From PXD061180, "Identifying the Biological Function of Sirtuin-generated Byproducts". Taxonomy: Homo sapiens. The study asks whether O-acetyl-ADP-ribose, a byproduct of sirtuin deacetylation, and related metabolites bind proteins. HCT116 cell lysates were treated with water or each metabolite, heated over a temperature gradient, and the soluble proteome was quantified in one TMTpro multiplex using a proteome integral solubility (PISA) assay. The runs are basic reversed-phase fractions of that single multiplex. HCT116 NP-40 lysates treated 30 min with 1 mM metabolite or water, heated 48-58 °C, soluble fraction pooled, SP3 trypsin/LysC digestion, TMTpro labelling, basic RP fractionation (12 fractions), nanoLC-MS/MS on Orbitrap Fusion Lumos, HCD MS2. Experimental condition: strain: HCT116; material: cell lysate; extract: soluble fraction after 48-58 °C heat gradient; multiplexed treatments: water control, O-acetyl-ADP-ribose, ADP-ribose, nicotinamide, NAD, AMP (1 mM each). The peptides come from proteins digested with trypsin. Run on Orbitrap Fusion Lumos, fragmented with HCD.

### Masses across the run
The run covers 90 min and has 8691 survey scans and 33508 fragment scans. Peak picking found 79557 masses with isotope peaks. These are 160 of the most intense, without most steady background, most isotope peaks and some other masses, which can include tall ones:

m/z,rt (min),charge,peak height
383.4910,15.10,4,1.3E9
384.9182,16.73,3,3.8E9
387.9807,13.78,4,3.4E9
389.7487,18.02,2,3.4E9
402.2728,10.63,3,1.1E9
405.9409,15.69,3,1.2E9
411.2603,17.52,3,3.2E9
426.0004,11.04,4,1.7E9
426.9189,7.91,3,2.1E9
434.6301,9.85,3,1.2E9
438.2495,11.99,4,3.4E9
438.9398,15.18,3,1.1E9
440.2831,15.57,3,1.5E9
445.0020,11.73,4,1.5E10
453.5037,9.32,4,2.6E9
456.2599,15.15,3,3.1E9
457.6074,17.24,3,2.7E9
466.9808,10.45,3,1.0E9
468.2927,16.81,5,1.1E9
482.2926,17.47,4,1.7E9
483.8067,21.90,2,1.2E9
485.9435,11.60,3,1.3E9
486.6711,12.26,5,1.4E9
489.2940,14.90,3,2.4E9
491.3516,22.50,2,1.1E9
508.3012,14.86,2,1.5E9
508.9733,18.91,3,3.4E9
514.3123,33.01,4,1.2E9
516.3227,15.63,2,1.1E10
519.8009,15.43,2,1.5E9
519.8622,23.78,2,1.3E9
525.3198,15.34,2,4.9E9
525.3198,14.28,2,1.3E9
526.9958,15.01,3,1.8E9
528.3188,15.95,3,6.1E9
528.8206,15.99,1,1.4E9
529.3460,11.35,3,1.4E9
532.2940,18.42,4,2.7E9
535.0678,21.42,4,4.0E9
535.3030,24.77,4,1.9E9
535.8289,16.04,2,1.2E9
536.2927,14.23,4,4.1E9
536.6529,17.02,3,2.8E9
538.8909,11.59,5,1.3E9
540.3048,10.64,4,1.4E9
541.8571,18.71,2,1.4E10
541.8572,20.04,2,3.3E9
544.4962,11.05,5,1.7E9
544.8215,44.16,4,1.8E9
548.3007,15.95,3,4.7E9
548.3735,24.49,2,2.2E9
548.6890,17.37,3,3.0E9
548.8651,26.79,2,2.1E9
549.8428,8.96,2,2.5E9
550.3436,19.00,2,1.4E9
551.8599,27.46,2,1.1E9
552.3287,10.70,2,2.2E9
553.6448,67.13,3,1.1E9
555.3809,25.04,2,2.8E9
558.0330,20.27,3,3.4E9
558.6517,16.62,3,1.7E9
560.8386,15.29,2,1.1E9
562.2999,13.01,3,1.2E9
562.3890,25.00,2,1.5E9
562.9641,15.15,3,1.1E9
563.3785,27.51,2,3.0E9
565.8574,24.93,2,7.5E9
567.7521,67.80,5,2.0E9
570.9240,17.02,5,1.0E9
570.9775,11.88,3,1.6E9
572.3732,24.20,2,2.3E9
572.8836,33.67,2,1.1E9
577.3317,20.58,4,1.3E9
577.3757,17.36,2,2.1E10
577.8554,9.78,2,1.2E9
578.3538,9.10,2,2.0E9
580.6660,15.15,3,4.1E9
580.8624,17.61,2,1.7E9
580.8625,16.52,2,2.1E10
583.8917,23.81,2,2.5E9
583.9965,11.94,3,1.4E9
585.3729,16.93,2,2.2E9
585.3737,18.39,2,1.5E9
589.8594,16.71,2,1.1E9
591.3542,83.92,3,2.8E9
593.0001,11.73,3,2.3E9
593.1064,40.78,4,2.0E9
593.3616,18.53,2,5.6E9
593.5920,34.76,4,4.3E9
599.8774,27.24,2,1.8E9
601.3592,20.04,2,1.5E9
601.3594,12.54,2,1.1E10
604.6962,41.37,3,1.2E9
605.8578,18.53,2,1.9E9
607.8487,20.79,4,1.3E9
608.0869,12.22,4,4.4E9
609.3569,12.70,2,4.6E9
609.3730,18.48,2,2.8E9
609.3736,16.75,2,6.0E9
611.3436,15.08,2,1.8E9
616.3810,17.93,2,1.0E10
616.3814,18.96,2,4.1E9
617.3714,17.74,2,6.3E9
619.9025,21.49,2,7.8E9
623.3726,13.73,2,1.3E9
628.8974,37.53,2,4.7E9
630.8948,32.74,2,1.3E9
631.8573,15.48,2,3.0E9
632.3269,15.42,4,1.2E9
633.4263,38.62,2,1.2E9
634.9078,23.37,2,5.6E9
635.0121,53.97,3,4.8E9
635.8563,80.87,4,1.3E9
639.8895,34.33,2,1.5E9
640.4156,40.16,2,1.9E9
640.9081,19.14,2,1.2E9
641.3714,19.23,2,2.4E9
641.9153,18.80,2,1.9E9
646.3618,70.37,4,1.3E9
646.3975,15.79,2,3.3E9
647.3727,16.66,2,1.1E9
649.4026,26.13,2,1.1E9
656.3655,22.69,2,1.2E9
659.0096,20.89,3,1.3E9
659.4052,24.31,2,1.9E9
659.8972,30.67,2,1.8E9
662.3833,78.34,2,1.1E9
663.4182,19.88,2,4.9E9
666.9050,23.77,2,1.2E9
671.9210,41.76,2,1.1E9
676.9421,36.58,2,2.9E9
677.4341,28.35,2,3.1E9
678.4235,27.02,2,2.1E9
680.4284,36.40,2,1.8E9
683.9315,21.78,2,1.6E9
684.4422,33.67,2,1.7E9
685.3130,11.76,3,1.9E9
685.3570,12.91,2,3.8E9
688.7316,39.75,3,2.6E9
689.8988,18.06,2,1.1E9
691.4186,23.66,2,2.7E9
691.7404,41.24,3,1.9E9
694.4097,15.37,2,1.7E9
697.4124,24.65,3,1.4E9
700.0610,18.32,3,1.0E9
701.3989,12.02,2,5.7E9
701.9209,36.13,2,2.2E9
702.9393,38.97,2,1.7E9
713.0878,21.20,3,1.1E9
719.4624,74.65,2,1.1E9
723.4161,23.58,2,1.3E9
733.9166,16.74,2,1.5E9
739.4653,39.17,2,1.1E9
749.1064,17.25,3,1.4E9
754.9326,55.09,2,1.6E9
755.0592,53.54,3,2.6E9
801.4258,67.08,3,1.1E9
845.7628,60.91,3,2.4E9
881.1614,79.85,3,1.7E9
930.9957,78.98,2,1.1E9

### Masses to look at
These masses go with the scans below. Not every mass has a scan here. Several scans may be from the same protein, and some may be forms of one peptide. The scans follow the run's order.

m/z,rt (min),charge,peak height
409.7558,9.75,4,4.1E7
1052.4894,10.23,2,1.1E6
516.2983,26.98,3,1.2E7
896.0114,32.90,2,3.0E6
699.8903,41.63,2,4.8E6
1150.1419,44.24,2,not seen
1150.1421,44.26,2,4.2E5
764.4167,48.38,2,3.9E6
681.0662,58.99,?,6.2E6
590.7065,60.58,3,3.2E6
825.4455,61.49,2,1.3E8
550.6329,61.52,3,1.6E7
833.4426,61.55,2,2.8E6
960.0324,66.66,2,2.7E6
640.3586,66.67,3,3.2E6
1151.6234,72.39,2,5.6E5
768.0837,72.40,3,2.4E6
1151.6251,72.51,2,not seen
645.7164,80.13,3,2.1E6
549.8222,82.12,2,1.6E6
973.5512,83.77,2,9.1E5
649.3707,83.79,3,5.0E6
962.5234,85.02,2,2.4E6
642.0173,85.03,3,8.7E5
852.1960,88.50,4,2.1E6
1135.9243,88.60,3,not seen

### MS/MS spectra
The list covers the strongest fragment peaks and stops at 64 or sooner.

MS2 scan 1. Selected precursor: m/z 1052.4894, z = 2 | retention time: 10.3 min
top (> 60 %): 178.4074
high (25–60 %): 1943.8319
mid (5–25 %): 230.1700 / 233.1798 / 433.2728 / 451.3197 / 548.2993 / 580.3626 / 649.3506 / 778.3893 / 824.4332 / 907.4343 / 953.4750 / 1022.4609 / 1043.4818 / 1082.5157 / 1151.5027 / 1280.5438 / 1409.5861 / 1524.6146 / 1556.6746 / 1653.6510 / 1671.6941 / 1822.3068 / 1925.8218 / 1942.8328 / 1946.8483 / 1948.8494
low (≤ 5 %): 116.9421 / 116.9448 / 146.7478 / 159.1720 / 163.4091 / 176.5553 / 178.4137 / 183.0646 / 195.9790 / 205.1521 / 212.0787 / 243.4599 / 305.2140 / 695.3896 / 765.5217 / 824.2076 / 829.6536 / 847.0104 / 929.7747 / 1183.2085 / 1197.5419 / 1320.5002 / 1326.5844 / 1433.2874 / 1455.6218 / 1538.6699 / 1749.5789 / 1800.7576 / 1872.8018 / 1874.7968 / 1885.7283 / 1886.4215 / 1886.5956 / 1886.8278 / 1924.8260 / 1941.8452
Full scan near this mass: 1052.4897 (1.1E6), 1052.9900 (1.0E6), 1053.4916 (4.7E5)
Rank 1: (+304.21)-QDTEEDEEEDEK(+304.21)
Estimated probability: 99%
Protein: Nuclear migration protein nudC (NUDC, Q9Y266)
Peaks accounted for: whole tag (305.21), b1 (433.27), y1 (451.32), b2 (548.30), y2 (580.36), b3 (649.35), y3 (695.39), b4 (778.39), y4 (824.43), b5 (907.43), y5 (953.48), b6 (1022.46), p-H2O 2+ (1043.48), y6 (1082.52), b7 (1151.50), y7 (1197.54), b8 (1280.54), y8 (1326.58), b9 (1409.59), y9 (1455.62), b10 (1524.61), y10-H2O (1538.67), y10 (1556.67), b11 (1653.65), y11 (1671.69)

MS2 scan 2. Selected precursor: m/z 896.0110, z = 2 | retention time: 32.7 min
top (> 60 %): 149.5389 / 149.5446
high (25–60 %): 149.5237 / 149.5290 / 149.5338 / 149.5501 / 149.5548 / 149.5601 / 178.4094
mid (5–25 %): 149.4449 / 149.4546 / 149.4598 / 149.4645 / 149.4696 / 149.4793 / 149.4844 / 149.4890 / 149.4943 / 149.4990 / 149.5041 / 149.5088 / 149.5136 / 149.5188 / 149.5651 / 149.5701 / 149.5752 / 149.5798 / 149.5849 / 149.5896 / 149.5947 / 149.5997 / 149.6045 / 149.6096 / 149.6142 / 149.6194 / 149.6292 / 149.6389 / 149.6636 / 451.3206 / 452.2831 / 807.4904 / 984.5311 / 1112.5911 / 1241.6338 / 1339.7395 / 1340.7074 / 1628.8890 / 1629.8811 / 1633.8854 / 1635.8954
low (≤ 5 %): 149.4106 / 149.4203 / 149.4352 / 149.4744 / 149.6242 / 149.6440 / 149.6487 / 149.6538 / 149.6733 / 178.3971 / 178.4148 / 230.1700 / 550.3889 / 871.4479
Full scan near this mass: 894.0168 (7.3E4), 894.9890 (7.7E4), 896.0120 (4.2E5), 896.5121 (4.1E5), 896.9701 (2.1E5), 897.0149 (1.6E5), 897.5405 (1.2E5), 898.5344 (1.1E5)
Rank 1: (+304.21)-FSGSSTIQEVK(+304.21)
Estimated probability: 80%
Protein: FAS-associated factor 1 (FAF1, Q9UNN5), if the peptide is right
Peaks accounted for: y1 (451.32), b1 (452.28), y2 (550.39), y4 (807.49), b6 (871.45), b7 (984.53), b8 (1112.59), b9 (1241.63), y10 (1339.74), b10 (1340.71)

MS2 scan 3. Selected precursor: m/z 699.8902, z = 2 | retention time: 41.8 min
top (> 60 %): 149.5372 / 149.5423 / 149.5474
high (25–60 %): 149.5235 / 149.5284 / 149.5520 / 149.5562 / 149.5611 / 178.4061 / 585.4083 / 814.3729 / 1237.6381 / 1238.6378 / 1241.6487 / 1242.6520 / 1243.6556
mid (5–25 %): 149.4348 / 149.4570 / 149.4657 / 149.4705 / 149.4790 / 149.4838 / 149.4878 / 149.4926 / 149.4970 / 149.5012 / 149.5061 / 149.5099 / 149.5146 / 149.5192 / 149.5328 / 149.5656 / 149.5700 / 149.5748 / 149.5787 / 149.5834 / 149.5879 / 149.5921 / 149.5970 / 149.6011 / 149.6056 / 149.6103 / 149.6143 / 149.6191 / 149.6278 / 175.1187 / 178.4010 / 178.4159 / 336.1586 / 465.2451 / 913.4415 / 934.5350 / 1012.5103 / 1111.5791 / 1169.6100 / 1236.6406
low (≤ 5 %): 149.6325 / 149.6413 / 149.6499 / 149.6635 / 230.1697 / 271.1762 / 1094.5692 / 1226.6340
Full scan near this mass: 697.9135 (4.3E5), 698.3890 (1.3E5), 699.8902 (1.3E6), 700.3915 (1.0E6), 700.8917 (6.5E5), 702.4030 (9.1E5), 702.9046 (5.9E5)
Rank 1: (+304.21)-C(+57.02)YADVVVLR
Estimated probability: 80%
Protein: Multifunctional protein CAD (CAD, P27708), if the peptide is right
Peaks accounted for: y1 (175.12), y2-NH3 (271.18), b1 (465.25), y5 (585.41), b4 (814.37), b5 (913.44), y8 (934.54), b6 (1012.51), b7 (1111.58)

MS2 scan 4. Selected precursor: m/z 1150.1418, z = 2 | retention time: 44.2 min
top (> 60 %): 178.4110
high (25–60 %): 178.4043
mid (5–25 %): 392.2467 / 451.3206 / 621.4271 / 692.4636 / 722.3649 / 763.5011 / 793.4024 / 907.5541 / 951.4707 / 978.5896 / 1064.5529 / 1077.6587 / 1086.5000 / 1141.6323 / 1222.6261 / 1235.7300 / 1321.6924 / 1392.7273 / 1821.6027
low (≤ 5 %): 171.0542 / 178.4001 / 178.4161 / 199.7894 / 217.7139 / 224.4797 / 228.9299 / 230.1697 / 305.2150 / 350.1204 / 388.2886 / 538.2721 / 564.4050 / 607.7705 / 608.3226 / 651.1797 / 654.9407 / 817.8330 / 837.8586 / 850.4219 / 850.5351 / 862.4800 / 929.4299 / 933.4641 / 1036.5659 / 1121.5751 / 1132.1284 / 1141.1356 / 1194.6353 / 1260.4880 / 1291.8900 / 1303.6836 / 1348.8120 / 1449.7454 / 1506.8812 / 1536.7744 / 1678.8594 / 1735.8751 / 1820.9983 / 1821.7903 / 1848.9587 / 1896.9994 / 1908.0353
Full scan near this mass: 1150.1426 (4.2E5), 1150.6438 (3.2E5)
Rank 1: (+304.21)-SSENAGTLGTVAGSAAGLK(+304.21)
Estimated probability: 99%
Protein: Multifunctional protein CAD (CAD, P27708)
Peaks accounted for: whole tag (305.22), b1 (392.25), y1 (451.32), y2 (564.41), b3 (608.32), y3 (621.43), y4 (692.46), b4 (722.36), y5 (763.50), b5 (793.40), b6 (850.42), y6 (850.54), y7 (907.55), b7-H2O (933.46), b7 (951.47), y8 (978.59), a8 (1036.57), b8 (1064.55), y9 (1077.66), b9 (1121.58), p-H2O 2+ (1141.14), p-NH3 2+ (1141.63), a10 (1194.64), b10 (1222.63), y11 (1235.73), b11-H2O (1303.68), b11 (1321.69), y12 (1348.81), b12 (1392.73), b13 (1449.75), y14 (1506.88), b14 (1536.77), b16 (1678.86), b17 (1735.88), y17 (1821.00), b18 (1848.96), y18 (1908.04)

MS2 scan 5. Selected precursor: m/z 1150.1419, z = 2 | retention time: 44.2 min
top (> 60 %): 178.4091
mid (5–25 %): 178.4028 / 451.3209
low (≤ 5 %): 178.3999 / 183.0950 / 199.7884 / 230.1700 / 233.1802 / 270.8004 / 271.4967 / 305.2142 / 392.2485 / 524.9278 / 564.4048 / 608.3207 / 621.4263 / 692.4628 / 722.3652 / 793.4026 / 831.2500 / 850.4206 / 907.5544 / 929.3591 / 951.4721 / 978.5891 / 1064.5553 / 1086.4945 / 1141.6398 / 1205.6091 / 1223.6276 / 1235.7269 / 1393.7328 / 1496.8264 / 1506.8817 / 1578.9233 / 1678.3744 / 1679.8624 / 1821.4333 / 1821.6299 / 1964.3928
The same precursor as scan 4 and at about the same time. The peaks in common include that scan's y1, y2, y3, y4, y7, y8, y11 and y14.
Rank 1: (+304.21)-SSENAGTLGTVAGSAAGLK(+304.21)
Estimated probability: 99%
Protein: Multifunctional protein CAD (CAD, P27708)
Peaks accounted for: whole tag (305.21), b1 (392.25), y1 (451.32), y2 (564.40), b3 (608.32), y3 (621.43), y4 (692.46), b4 (722.37), b5 (793.40), b6 (850.42), y7 (907.55), b7 (951.47), y8 (978.59), b8 (1064.56), p-NH3 2+ (1141.64), b10-NH3 (1205.61), y11 (1235.73), y14 (1506.88)

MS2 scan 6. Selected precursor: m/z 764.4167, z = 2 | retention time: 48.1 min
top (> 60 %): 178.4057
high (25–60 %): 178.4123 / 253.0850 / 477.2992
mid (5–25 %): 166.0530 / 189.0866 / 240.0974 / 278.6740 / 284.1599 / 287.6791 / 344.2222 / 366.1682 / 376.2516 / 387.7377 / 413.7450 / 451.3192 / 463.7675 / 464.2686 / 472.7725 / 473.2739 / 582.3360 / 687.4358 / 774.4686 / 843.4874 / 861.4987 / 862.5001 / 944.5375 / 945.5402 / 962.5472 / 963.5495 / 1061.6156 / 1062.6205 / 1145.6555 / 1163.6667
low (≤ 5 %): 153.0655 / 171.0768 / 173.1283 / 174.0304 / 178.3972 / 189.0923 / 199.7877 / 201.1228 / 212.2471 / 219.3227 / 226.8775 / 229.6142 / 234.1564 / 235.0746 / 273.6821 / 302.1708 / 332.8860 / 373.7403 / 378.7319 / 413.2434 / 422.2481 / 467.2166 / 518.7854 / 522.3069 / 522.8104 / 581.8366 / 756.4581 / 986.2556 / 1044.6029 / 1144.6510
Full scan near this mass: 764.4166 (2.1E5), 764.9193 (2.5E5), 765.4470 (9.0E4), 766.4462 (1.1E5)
Rank 1: (+304.21)-ATPLSSTVTLSM(+15.99)
Estimated probability: 99%
Protein: Proliferating cell nuclear antigen (PCNA, P12004)
Peaks accounted for: y1 (166.05), y2-CH4SO (189.09), y2-H2O (235.07), y2 (253.09), y3-CH4SO (302.17), y3 (366.17), b1 (376.25), y4 (467.22), b2 (477.30), b4 (687.44), b5-H2O (756.46), b5 (774.47), b6-H2O (843.49), b6 (861.50), b7-H2O (944.54), b7 (962.55), b8 (1061.62), b9-H2O (1144.65)

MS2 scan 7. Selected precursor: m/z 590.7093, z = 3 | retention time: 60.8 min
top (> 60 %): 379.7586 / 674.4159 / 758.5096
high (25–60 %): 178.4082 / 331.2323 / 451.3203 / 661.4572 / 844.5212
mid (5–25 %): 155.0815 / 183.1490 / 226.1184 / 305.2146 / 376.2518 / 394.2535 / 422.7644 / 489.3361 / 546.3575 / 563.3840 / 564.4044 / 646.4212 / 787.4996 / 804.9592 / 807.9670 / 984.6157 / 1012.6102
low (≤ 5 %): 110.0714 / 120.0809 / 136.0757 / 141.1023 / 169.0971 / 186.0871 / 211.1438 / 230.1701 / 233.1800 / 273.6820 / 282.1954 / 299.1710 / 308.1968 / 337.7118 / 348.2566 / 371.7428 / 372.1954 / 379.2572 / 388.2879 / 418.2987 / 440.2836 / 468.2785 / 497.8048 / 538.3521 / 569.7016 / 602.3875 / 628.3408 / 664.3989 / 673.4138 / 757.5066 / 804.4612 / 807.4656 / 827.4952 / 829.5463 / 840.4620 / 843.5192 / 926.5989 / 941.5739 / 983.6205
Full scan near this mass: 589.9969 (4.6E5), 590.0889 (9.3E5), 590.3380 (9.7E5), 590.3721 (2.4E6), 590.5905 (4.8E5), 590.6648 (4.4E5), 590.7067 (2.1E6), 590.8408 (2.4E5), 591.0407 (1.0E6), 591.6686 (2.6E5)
Rank 1: (+304.21)-ALGQIGPAPPLK(+304.21)
Estimated probability: 99%
Protein: Multifunctional protein CAD (CAD, P27708)
Peaks accounted for: internal-PA-CO (141.10), internal-GP (155.08), internal-PA (169.10), internal-PL-CO (183.15), internal-GQ (186.09), internal-PL (211.14), internal-GPA (226.12), internal-LGQ (299.17), whole tag (305.21), internal-PPL (308.20), y3 2+ (331.23), a1 (348.26), b1 (376.25), y4 2+ (379.76), y1 (451.32), b2 (489.34), b3 (546.36), y2 (564.40), a4 (646.42), y3 (661.46), b4 (674.42), y4 (758.51), b5 (787.50), b6-NH3 (827.50), y5 (829.55), b6 (844.52), y6 (926.60), b7 (941.57), y7 (983.62), a8 (984.62), b8 (1012.61)

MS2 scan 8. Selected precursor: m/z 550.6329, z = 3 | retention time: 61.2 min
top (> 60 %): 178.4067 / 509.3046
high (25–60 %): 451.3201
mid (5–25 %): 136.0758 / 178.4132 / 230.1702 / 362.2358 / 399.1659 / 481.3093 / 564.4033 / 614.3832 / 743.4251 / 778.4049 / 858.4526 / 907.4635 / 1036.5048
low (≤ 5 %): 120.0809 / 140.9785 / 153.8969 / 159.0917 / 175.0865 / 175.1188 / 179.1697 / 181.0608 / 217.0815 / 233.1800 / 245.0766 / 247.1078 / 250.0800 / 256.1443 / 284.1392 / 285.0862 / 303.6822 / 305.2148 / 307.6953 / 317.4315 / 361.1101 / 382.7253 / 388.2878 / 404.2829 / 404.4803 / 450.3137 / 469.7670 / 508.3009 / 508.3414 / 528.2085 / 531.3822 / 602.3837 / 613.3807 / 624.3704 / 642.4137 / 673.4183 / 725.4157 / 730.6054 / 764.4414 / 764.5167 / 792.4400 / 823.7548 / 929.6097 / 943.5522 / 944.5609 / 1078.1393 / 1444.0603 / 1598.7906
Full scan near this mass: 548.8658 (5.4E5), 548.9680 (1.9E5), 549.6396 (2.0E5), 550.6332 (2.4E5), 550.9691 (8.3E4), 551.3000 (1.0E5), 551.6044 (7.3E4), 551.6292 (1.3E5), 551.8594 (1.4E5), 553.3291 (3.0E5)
Rank 1: (+304.21)-GFPWDEYK(+304.21)
Estimated probability: 99%
Protein: FAS-associated factor 1 (FAF1, Q9UNN5)
Peaks accounted for: immonium F (120.08), immonium Y (136.08), immonium W (159.09), internal-DE-CO (217.08), internal-DE (245.08), internal-PW-CO (256.14), internal-PW (284.14), whole tag (305.21), y2 2+ (307.70), b1 (362.24), internal-PWD (399.17), y1 (451.32), a2 (481.31), b2 (509.30), internal-PWDE (528.21), y2 (614.38), y3-H2O (725.42), y3 (743.43), a4 (764.44), b4 (792.44), y4 (858.45), b5 (907.46), b6 (1036.50)

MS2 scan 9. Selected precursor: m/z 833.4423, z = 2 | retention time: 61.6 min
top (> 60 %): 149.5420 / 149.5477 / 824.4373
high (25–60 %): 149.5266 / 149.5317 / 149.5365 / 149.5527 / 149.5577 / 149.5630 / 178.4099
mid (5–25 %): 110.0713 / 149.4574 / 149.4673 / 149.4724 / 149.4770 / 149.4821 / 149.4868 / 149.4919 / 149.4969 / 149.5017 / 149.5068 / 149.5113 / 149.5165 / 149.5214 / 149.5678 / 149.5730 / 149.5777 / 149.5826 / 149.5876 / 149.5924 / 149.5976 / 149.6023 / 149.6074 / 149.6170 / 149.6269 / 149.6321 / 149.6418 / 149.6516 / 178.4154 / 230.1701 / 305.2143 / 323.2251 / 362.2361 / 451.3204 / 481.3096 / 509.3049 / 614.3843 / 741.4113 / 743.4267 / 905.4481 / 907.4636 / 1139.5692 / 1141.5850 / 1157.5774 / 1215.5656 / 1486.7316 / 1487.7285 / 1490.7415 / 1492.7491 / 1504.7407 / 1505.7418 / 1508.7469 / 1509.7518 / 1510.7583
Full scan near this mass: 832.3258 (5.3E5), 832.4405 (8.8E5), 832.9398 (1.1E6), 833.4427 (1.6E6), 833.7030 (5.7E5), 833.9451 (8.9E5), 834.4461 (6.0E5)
Against scan 8, the neutral mass is about 15.99 Da heavier. The peaks in common include that scan's b1, b2, y1, y2 and y3.
Rank 1: (+304.21)-GFPW(+15.99)DEYK(+304.21)
Estimated probability: 55%
Protein: FAS-associated factor 1 (FAF1, Q9UNN5), if the peptide is right
Peaks accounted for: whole tag (305.21), b1 (362.24), y1 (451.32), a2 (481.31), b2 (509.30), y2 (614.38), y3 (743.43), p-H2O 2+ (824.44), b5-H2O (905.45), y6-H2O (1139.57), y6 (1157.58), b7 (1215.57)

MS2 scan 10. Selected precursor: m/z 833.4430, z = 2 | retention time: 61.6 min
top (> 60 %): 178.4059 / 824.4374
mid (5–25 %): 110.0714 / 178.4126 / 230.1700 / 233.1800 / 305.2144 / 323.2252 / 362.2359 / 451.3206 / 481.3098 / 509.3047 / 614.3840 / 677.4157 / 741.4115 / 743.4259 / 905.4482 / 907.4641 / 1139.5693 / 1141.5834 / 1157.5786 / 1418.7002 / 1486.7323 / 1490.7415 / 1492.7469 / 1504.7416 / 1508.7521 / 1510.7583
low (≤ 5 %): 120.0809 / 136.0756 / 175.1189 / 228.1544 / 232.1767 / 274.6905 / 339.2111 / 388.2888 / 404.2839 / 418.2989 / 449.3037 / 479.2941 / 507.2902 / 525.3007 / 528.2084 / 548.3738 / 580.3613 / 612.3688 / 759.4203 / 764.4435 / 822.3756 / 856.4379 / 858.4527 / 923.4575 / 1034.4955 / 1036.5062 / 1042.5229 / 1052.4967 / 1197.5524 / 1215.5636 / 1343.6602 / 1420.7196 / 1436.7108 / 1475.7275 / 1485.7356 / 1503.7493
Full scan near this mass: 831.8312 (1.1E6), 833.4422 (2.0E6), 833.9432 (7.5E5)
Relative to scan 8, this peptide measures about 15.99 Da heavier. The peaks in common include that scan's b1, b2, y1, y2, y3 and y4. Moved by the same mass: that scan's b5 to 923.46, b6 to 1052.50.
Rank 1: (+304.21)-GFPW(+15.99)DEYK(+304.21)
Estimated probability: 55%
Protein: FAS-associated factor 1 (FAF1, Q9UNN5), if the peptide is right
Peaks accounted for: immonium F (120.08), immonium Y (136.08), whole tag (305.21), b1 (362.24), y1 (451.32), a2 (481.31), b2 (509.30), y2 (614.38), y3 (743.43), p-H2O 2+ (824.44), y4 (858.45), b5-H2O (905.45), b5 (923.46), b6-H2O (1034.50), y5-H2O (1042.52), b6 (1052.50), y6-H2O (1139.57), y6 (1157.58), b7-H2O (1197.55), b7 (1215.56)

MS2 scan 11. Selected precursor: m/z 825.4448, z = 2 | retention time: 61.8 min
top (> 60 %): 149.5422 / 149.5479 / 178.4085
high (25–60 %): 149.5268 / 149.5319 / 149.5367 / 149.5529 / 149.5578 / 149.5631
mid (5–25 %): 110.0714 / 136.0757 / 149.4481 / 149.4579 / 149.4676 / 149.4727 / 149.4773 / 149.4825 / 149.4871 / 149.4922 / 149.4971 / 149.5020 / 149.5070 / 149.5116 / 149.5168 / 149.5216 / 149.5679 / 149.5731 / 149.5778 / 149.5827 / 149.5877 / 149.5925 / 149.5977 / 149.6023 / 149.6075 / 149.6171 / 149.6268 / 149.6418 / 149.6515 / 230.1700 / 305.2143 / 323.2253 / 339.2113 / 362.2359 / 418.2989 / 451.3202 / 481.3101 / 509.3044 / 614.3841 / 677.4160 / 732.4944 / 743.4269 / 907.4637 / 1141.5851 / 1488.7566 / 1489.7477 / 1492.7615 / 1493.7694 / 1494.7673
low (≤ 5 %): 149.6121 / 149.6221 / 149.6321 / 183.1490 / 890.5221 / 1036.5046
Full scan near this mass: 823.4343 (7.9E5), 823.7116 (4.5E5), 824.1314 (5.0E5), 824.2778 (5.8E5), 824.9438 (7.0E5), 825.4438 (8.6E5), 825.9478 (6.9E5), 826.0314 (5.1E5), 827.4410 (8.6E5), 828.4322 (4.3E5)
The same neutral mass as scan 8, at another charge. Recurring here: that scan's b1, b2, b5, b6, y1, y2 and y3.
Rank 1: (+304.21)-GFPWDEYK(+304.21)
Estimated probability: 90%
Protein: FAS-associated factor 1 (FAF1, Q9UNN5)
Peaks accounted for: immonium Y (136.08), whole tag (305.21), b1 (362.24), y1 (451.32), a2 (481.31), b2 (509.30), y2 (614.38), y3 (743.43), b5 (907.46), b6 (1036.50), y6 (1141.59)

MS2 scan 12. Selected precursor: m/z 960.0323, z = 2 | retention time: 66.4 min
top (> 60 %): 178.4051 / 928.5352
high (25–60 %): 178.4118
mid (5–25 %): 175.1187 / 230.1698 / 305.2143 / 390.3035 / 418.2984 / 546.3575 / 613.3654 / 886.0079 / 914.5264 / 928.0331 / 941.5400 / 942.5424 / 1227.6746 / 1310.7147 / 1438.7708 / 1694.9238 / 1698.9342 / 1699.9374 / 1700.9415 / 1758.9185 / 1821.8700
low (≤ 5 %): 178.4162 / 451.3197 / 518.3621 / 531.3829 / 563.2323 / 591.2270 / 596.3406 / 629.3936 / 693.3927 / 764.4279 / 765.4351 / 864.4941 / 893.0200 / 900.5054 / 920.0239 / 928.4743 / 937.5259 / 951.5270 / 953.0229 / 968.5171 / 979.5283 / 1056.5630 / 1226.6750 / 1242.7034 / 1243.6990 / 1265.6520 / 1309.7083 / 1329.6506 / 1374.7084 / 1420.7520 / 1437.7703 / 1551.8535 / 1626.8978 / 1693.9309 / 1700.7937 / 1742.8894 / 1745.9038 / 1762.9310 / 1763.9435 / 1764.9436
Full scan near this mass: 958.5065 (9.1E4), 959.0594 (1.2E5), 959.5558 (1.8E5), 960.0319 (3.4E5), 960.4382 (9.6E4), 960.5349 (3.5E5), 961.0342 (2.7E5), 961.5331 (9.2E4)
Rank 1: (+304.21)-IQM(+15.99)GIDQTVPLLDR
Estimated probability: 99%
Protein: BLOC-1-related complex subunit 5 (BORCS5, Q969J3)
Peaks accounted for: y1 (175.12), whole tag (305.21), a1 (390.30), b1 (418.30), a2 (518.36), b2 (546.36), y5-NH3 (596.34), y5 (613.37), b3-CH4SO (629.39), b3 (693.39), b6-CH4SO (914.53), p-CH4SO 2+ (928.03), y8 (941.54), y8 13C (942.54), p-NH3 2+ (951.53), y9 (1056.56), y11 (1226.68), y11 13C (1227.67), b9-CH4SO (1242.70), b9-CH4SO 13C (1243.70), y12-CH4SO (1309.71), y13-CH4SO (1437.77)

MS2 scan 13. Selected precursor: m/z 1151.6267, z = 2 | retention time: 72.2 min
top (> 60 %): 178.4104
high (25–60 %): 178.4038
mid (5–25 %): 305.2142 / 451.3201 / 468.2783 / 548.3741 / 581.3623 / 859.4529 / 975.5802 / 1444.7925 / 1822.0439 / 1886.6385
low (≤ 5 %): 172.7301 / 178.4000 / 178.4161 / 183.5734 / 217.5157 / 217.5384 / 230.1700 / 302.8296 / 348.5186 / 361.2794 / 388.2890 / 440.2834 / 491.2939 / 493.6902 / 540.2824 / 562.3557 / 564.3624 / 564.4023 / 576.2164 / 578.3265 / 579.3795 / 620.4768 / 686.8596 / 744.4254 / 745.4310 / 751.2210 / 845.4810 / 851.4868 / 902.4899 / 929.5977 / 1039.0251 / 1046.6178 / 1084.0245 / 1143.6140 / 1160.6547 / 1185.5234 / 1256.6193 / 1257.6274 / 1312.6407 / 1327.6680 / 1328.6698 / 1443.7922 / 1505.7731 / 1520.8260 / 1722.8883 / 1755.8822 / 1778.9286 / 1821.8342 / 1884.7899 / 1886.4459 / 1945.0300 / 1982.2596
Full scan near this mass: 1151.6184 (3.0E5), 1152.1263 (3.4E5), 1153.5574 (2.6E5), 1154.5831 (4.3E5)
Rank 1: (+304.21)-YIYDPWNAPEGIQK(+304.21)
Estimated probability: 99%
Protein: Cryptochrome-1 (CRY1, Q16526)
Peaks accounted for: whole tag (305.21), a1 (440.28), y1 (451.32), b1 (468.28), y2-NH3 (562.36), y2 (579.38), b2 (581.36), b3 (744.43), b4 (859.45), y6 (975.58), y7 (1046.62), y8 (1160.65), b7 (1256.62), b7 13C (1257.63), b8 (1327.67), b8 13C (1328.67), y10 (1443.79)

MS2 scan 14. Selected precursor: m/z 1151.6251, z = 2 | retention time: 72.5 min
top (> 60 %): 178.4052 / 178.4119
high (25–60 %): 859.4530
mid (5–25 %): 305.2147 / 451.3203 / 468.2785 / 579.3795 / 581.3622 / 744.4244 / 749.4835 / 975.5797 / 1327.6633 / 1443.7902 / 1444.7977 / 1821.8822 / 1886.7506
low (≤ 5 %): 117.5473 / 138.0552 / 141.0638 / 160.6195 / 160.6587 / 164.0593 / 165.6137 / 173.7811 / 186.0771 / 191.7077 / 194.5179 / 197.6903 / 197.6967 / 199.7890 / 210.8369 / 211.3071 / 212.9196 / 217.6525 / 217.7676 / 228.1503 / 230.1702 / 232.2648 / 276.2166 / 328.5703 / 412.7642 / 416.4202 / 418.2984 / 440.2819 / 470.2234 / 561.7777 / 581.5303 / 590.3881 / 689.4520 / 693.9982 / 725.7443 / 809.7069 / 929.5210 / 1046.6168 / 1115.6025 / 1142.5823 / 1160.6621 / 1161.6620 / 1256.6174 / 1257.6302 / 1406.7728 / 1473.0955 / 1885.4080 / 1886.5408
Same precursor as scan 13 and at about the same time. The peaks in common include scan 13's b7, b8, y1, y2, y6, y7, y8 and y10.
Rank 1: (+304.21)-YIYDPWNAPEGIQK(+304.21)
Estimated probability: 99%
Protein: Cryptochrome-1 (CRY1, Q16526)
Peaks accounted for: whole tag (305.21), a1 (440.28), y1 (451.32), b1 (468.28), y2 (579.38), b2 (581.36), b3 (744.42), y4 (749.48), b4 (859.45), y6 (975.58), y7 (1046.62), b6 (1142.58), y8 (1160.66), y8 13C (1161.66), b7 (1256.62), b7 13C (1257.63), b8 (1327.66), y10 (1443.79), y10 13C (1444.80)

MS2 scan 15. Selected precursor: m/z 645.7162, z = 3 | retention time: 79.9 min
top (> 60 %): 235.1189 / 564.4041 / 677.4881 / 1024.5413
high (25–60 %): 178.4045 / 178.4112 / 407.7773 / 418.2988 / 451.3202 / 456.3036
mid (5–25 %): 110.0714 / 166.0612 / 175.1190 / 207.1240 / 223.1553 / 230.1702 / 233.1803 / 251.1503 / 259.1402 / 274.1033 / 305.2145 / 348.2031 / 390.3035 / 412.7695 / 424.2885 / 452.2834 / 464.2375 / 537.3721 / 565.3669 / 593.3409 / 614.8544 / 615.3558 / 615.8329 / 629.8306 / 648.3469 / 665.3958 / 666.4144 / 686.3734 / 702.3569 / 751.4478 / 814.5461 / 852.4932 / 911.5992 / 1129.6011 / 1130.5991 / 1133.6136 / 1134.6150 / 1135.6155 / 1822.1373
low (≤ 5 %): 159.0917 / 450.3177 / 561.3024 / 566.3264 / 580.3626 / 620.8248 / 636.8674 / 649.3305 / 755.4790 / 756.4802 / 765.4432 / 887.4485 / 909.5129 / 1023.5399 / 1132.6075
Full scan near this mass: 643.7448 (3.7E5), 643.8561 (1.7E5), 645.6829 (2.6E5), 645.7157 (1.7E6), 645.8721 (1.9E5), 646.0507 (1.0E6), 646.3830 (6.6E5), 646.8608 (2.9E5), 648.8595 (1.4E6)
Rank 1: (+304.21)-LFWTGDPHLIK(+304.21)
Estimated probability: 99%
Protein: NBAS subunit of NRZ tethering complex (NBAS, A2RRP1)
Peaks accounted for: immonium H (110.07), immonium W (159.09), internal-PH-CO (207.12), internal-HL-CO (223.16), internal-PH (235.12), internal-HL (251.15), internal-TGD (274.10), whole tag (305.21), internal-PHL (348.20), a1 (390.30), y4 2+ (407.78), b1 (418.30), y1 (451.32), y5 2+ (456.30), a2 (537.37), y2 (564.40), b2 (565.37), b8-H2O 2+ (620.82), b8 2+ (629.83), y3 (677.49), b9 2+ (686.37), b3 (751.45), y4 (814.55), b4 (852.49), b5 (909.51), y5 (911.60), b6 (1024.54)

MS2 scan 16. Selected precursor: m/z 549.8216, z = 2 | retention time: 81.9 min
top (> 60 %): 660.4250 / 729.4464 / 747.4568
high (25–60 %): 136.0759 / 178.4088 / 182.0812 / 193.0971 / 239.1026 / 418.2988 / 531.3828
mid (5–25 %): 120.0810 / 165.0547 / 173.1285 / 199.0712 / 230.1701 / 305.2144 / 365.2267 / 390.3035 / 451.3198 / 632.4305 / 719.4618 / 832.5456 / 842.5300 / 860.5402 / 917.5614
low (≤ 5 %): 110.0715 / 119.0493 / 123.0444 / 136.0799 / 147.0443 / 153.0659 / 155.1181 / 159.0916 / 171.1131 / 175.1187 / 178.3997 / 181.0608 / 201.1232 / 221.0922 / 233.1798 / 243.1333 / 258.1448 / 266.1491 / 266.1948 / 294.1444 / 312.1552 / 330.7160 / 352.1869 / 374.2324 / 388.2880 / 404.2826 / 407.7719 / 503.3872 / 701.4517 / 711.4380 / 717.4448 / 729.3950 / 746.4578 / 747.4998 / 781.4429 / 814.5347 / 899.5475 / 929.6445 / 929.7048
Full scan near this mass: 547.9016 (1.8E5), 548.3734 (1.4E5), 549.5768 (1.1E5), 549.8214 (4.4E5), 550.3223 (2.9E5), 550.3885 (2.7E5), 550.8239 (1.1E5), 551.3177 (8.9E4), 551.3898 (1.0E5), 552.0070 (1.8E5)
Rank 1: (+304.21)-LLESLGY
Estimated probability: 98%
Protein: Multifunctional protein CAD (CAD, P27708) (or a close relative)
Peaks accounted for: immonium Y (136.08), internal-LG (171.11), internal-SL-CO (173.13), y1 (182.08), internal-SL (201.12), y2-H2O (221.09), y2 (239.10), internal-LE (243.13), internal-SLG (258.14), whole tag (305.21), y3 (352.19), a1 (390.30), b1 (418.30), a2 (503.39), b2 (531.38), a3 (632.43), b3 (660.43), a4 (719.46), b4-H2O (729.45), b4 (747.46), a5 (832.55), b5-H2O (842.53), b5 (860.54), b6-H2O (899.55), b6 (917.56)

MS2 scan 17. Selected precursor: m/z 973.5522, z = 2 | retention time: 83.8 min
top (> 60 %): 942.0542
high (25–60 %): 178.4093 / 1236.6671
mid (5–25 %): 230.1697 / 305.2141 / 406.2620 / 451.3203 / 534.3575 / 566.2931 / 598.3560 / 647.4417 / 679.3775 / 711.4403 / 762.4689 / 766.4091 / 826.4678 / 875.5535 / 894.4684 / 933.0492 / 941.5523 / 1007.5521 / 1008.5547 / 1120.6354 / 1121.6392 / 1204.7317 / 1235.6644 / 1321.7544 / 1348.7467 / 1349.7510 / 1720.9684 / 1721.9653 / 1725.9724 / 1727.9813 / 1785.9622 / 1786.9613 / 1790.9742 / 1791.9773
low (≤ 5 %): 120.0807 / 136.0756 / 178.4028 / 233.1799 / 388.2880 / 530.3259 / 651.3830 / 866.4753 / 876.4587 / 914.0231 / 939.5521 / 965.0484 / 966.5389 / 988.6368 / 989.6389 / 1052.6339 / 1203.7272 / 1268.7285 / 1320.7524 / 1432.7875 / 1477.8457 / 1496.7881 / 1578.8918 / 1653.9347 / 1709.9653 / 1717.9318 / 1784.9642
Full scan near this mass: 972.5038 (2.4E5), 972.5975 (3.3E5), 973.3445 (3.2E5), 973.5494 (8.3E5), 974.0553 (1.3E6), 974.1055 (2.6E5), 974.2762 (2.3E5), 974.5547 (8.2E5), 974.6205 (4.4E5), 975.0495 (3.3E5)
Rank 1: (+304.21)-TC(+57.02)LSQLLDIM(+15.99)K(+304.21)
Estimated probability: 99%
Protein: Cyclin-H (CCNH, P51946)
Peaks accounted for: whole tag (305.21), b1 (406.26), y1 (451.32), y2-CH4SO (534.36), b2 (566.29), y2 (598.36), y3-CH4SO (647.44), a3 (651.38), b3 (679.38), y3 (711.44), y4-CH4SO (762.47), b4 (766.41), y4 (826.47), a5 (866.48), y5-CH4SO (875.55), b5-H2O (876.46), b5 (894.47), y5 (939.55), p-CH4SO 2+ (941.55), y6-CH4SO (988.64), b6 (1007.55), b6 13C (1008.55), y6 (1052.63), b7 (1120.64), y8-CH4SO (1203.73), b8 (1235.66), b8 13C (1236.67), a9 (1320.75), b9 (1348.75)

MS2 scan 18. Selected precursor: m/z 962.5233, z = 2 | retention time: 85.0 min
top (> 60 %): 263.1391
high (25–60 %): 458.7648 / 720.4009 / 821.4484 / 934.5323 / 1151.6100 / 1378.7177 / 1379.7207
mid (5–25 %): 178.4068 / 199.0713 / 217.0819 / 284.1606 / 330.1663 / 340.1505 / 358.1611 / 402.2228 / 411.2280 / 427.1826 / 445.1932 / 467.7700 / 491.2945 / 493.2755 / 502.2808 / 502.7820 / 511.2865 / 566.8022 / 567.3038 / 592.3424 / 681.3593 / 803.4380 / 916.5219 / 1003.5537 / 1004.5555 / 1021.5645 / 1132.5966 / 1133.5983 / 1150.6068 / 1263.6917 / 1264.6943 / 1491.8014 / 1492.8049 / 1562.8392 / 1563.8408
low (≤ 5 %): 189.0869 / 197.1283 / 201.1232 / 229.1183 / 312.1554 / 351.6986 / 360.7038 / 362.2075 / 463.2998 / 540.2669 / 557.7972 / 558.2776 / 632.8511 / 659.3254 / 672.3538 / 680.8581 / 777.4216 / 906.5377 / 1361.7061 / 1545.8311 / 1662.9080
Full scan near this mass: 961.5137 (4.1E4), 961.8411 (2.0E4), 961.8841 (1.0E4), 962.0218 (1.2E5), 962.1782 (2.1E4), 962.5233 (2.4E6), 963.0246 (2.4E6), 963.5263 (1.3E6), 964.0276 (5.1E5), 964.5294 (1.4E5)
Rank 1: (+304.21)-WTQTLSELDLAVPF
Estimated probability: 99%
Protein: Nuclear migration protein nudC (NUDC, Q9Y266)
Peaks accounted for: internal-SE-CO (189.09), internal-VP (197.13), internal-SE-H2O (199.07), internal-LS (201.12), internal-SE (217.08), internal-LD (229.12), y2 (263.14), internal-LSE-H2O (312.16), internal-LSE (330.17), internal-ELD-H2O (340.15), internal-ELD (358.16), y3 (362.21), internal-SELD (445.19), a1 (463.30), b1 (491.29), b2 (592.34), b3 (720.40), b4-H2O (803.44), b4 (821.45), a5 (906.54), b5-H2O (916.52), b5 (934.53), b6-H2O (1003.55), b6-H2O 13C (1004.56), b6 (1021.56), b7-H2O (1132.60), b7-H2O 13C (1133.60), b7 (1150.61), b7 13C (1151.61), b8 (1263.69), b8 13C (1264.69), b9 (1378.72), b10 (1491.80), b11 (1562.84)

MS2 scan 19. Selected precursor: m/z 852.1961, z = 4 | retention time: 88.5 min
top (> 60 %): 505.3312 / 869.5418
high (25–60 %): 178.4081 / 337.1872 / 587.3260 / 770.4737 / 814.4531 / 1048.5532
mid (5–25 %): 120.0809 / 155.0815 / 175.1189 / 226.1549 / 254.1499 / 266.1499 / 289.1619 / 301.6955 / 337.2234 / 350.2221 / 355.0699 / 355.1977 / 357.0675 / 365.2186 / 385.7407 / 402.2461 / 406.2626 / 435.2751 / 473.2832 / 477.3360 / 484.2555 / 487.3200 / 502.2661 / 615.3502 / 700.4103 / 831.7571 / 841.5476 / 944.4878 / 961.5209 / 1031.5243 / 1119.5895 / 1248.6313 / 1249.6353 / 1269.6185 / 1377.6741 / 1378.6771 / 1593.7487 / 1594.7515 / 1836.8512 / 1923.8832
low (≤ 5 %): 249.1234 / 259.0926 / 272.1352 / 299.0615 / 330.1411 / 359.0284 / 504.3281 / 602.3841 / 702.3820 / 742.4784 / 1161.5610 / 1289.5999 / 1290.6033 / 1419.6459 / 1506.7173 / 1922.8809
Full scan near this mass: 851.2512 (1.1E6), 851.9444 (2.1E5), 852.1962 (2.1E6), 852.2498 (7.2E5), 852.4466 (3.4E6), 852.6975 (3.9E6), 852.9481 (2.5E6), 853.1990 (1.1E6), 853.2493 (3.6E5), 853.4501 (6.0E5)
Rank 1: (+304.21)-TVPPAVPGVTFLSGGQSEEEASFNLNAINR
Estimated probability: 99%
Protein: Fructose-bisphosphate aldolase C (ALDOC, P09972)
Peaks accounted for: immonium F (120.08), internal-PG (155.08), y1 (175.12), internal-TF (249.12), internal-VPG (254.15), internal-EE (259.09), internal-PPA (266.15), y2-NH3 (272.14), y2 (289.16), internal-SGGQ (330.14), internal-PGVT (355.20), internal-VPPA (365.22), y3 (402.25), b1 (406.26), y4 (473.28), a2 (477.34), b2-H2O (487.32), internal-PGVTF (502.27), b2 (505.33), y5 (587.33), b3 (602.38), internal-PGVTFL (615.35), y6 (700.41), a5 (742.48), b5 (770.47), y7 (814.45), a6 (841.55), b6 (869.54), y8-NH3 (944.49), y8 (961.52), y9-NH3 (1031.52), y9 (1048.55), y10 (1119.59), y11 (1248.63), y11 13C (1249.64), y12 (1377.67), y12 13C (1378.68), y13 (1506.72), y14 (1593.75), y14 13C (1594.75), y18 (1922.88), y18 13C (1923.88)

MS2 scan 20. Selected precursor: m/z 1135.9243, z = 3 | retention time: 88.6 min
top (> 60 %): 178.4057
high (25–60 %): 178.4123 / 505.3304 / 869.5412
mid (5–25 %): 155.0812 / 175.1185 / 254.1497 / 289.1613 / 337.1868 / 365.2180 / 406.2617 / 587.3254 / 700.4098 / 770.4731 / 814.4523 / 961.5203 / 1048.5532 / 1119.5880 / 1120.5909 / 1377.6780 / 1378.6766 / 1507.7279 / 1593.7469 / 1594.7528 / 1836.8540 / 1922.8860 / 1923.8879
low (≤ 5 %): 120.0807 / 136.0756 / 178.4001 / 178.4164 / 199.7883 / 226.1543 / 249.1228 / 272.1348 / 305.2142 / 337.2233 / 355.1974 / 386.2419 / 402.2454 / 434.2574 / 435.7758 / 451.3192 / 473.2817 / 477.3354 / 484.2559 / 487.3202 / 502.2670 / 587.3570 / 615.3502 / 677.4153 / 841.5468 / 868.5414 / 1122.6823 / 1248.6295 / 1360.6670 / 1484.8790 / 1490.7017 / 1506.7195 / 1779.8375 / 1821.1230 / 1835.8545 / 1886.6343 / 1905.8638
The same neutral mass as scan 19, in a different charge state and at about the same time. The peaks in common include scan 19's y8, y9, y10, y11, y12, y13, y14 and y18.
Rank 1: (+304.21)-TVPPAVPGVTFLSGGQSEEEASFNLNAINR
Estimated probability: 99%
Protein: Fructose-bisphosphate aldolase C (ALDOC, P09972)
Peaks accounted for: immonium F (120.08), internal-PG (155.08), y1 (175.12), internal-TF (249.12), internal-VPG (254.15), y2-NH3 (272.13), y2 (289.16), whole tag (305.21), internal-PGVT (355.20), internal-VPPA (365.22), y3 (402.25), b1 (406.26), y4 (473.28), a2 (477.34), b2-H2O (487.32), internal-PGVTF (502.27), b2 (505.33), y5 (587.33), internal-PGVTFL (615.35), y6 (700.41), b5 (770.47), y7 (814.45), a6 (841.55), b6 (869.54), y8 (961.52), y9 (1048.55), y10 (1119.59), y10 13C (1120.59), b9 (1122.68), y11 (1248.63), y12 (1377.68), y12 13C (1378.68), y13 (1506.72), y13 13C (1507.73), y14 (1593.75), y14 13C (1594.75), y17 (1835.85), y18-NH3 (1905.86), y18 (1922.89), y18 13C (1923.89)

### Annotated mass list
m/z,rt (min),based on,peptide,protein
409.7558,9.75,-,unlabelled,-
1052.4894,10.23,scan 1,(+304.21)-QDTEEDEEEDEK(+304.21),NUDC
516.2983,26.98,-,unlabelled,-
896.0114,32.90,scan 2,(+304.21)-FSGSSTIQEVK(+304.21) (uncertain),"FAF1, if the peptide is right"
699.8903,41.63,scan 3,(+304.21)-C(+57.02)YADVVVLR (uncertain),"CAD, if the peptide is right"
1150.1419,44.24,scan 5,(+304.21)-SSENAGTLGTVAGSAAGLK(+304.21),CAD
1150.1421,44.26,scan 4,(+304.21)-SSENAGTLGTVAGSAAGLK(+304.21),CAD
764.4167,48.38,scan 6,(+304.21)-ATPLSSTVTLSM(+15.99),PCNA
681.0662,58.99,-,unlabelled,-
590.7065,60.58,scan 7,(+304.21)-ALGQIGPAPPLK(+304.21),CAD
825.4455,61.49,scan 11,(+304.21)-GFPWDEYK(+304.21),FAF1
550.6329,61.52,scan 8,(+304.21)-GFPWDEYK(+304.21),FAF1
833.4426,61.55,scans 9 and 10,(+304.21)-GFPW(+15.99)DEYK(+304.21) (uncertain),"FAF1, if the peptide is right"
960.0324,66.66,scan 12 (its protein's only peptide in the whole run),(+304.21)-IQM(+15.99)GIDQTVPLLDR,BORCS5 (rests on one peptide)
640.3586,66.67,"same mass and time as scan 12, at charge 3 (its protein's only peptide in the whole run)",(+304.21)-IQM(+15.99)GIDQTVPLLDR,BORCS5 (rests on one peptide)
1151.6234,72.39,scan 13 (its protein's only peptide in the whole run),(+304.21)-YIYDPWNAPEGIQK(+304.21),CRY1 (rests on one peptide)
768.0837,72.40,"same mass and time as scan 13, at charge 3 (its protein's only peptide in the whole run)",(+304.21)-YIYDPWNAPEGIQK(+304.21),CRY1 (rests on one peptide)
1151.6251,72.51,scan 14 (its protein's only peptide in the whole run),(+304.21)-YIYDPWNAPEGIQK(+304.21),CRY1 (rests on one peptide)
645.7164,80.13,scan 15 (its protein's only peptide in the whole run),(+304.21)-LFWTGDPHLIK(+304.21),NBAS (rests on one peptide)
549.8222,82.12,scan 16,(+304.21)-LLESLGY,CAD (or a close relative)
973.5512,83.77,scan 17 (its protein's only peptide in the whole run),(+304.21)-TC(+57.02)LSQLLDIM(+15.99)K(+304.21),CCNH (rests on one peptide)
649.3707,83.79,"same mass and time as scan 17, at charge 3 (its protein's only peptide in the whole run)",(+304.21)-TC(+57.02)LSQLLDIM(+15.99)K(+304.21),CCNH (rests on one peptide)
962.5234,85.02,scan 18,(+304.21)-WTQTLSELDLAVPF,NUDC
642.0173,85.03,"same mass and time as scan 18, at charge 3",(+304.21)-WTQTLSELDLAVPF,NUDC
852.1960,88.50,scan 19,(+304.21)-TVPPAVPGVTFLSGGQSEEEASFNLNAINR,ALDOC
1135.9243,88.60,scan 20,(+304.21)-TVPPAVPGVTFLSGGQSEEEASFNLNAINR,ALDOC

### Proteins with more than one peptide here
- Scans 1 and 18: 2 peptides of Nuclear migration protein nudC (NUDC, Q9Y266). These scans cover residues 143-154 and 174-187 of its 331 residues.
- Scans 4, 5, 7 and 16: 3 peptides of Multifunctional protein CAD (CAD, P27708). These scans cover residues 1334-1340, 1439-1450 and 1538-1556 of its 2225 residues. 1 of the peptides could also come from a close relative. Scan 3 may belong here too.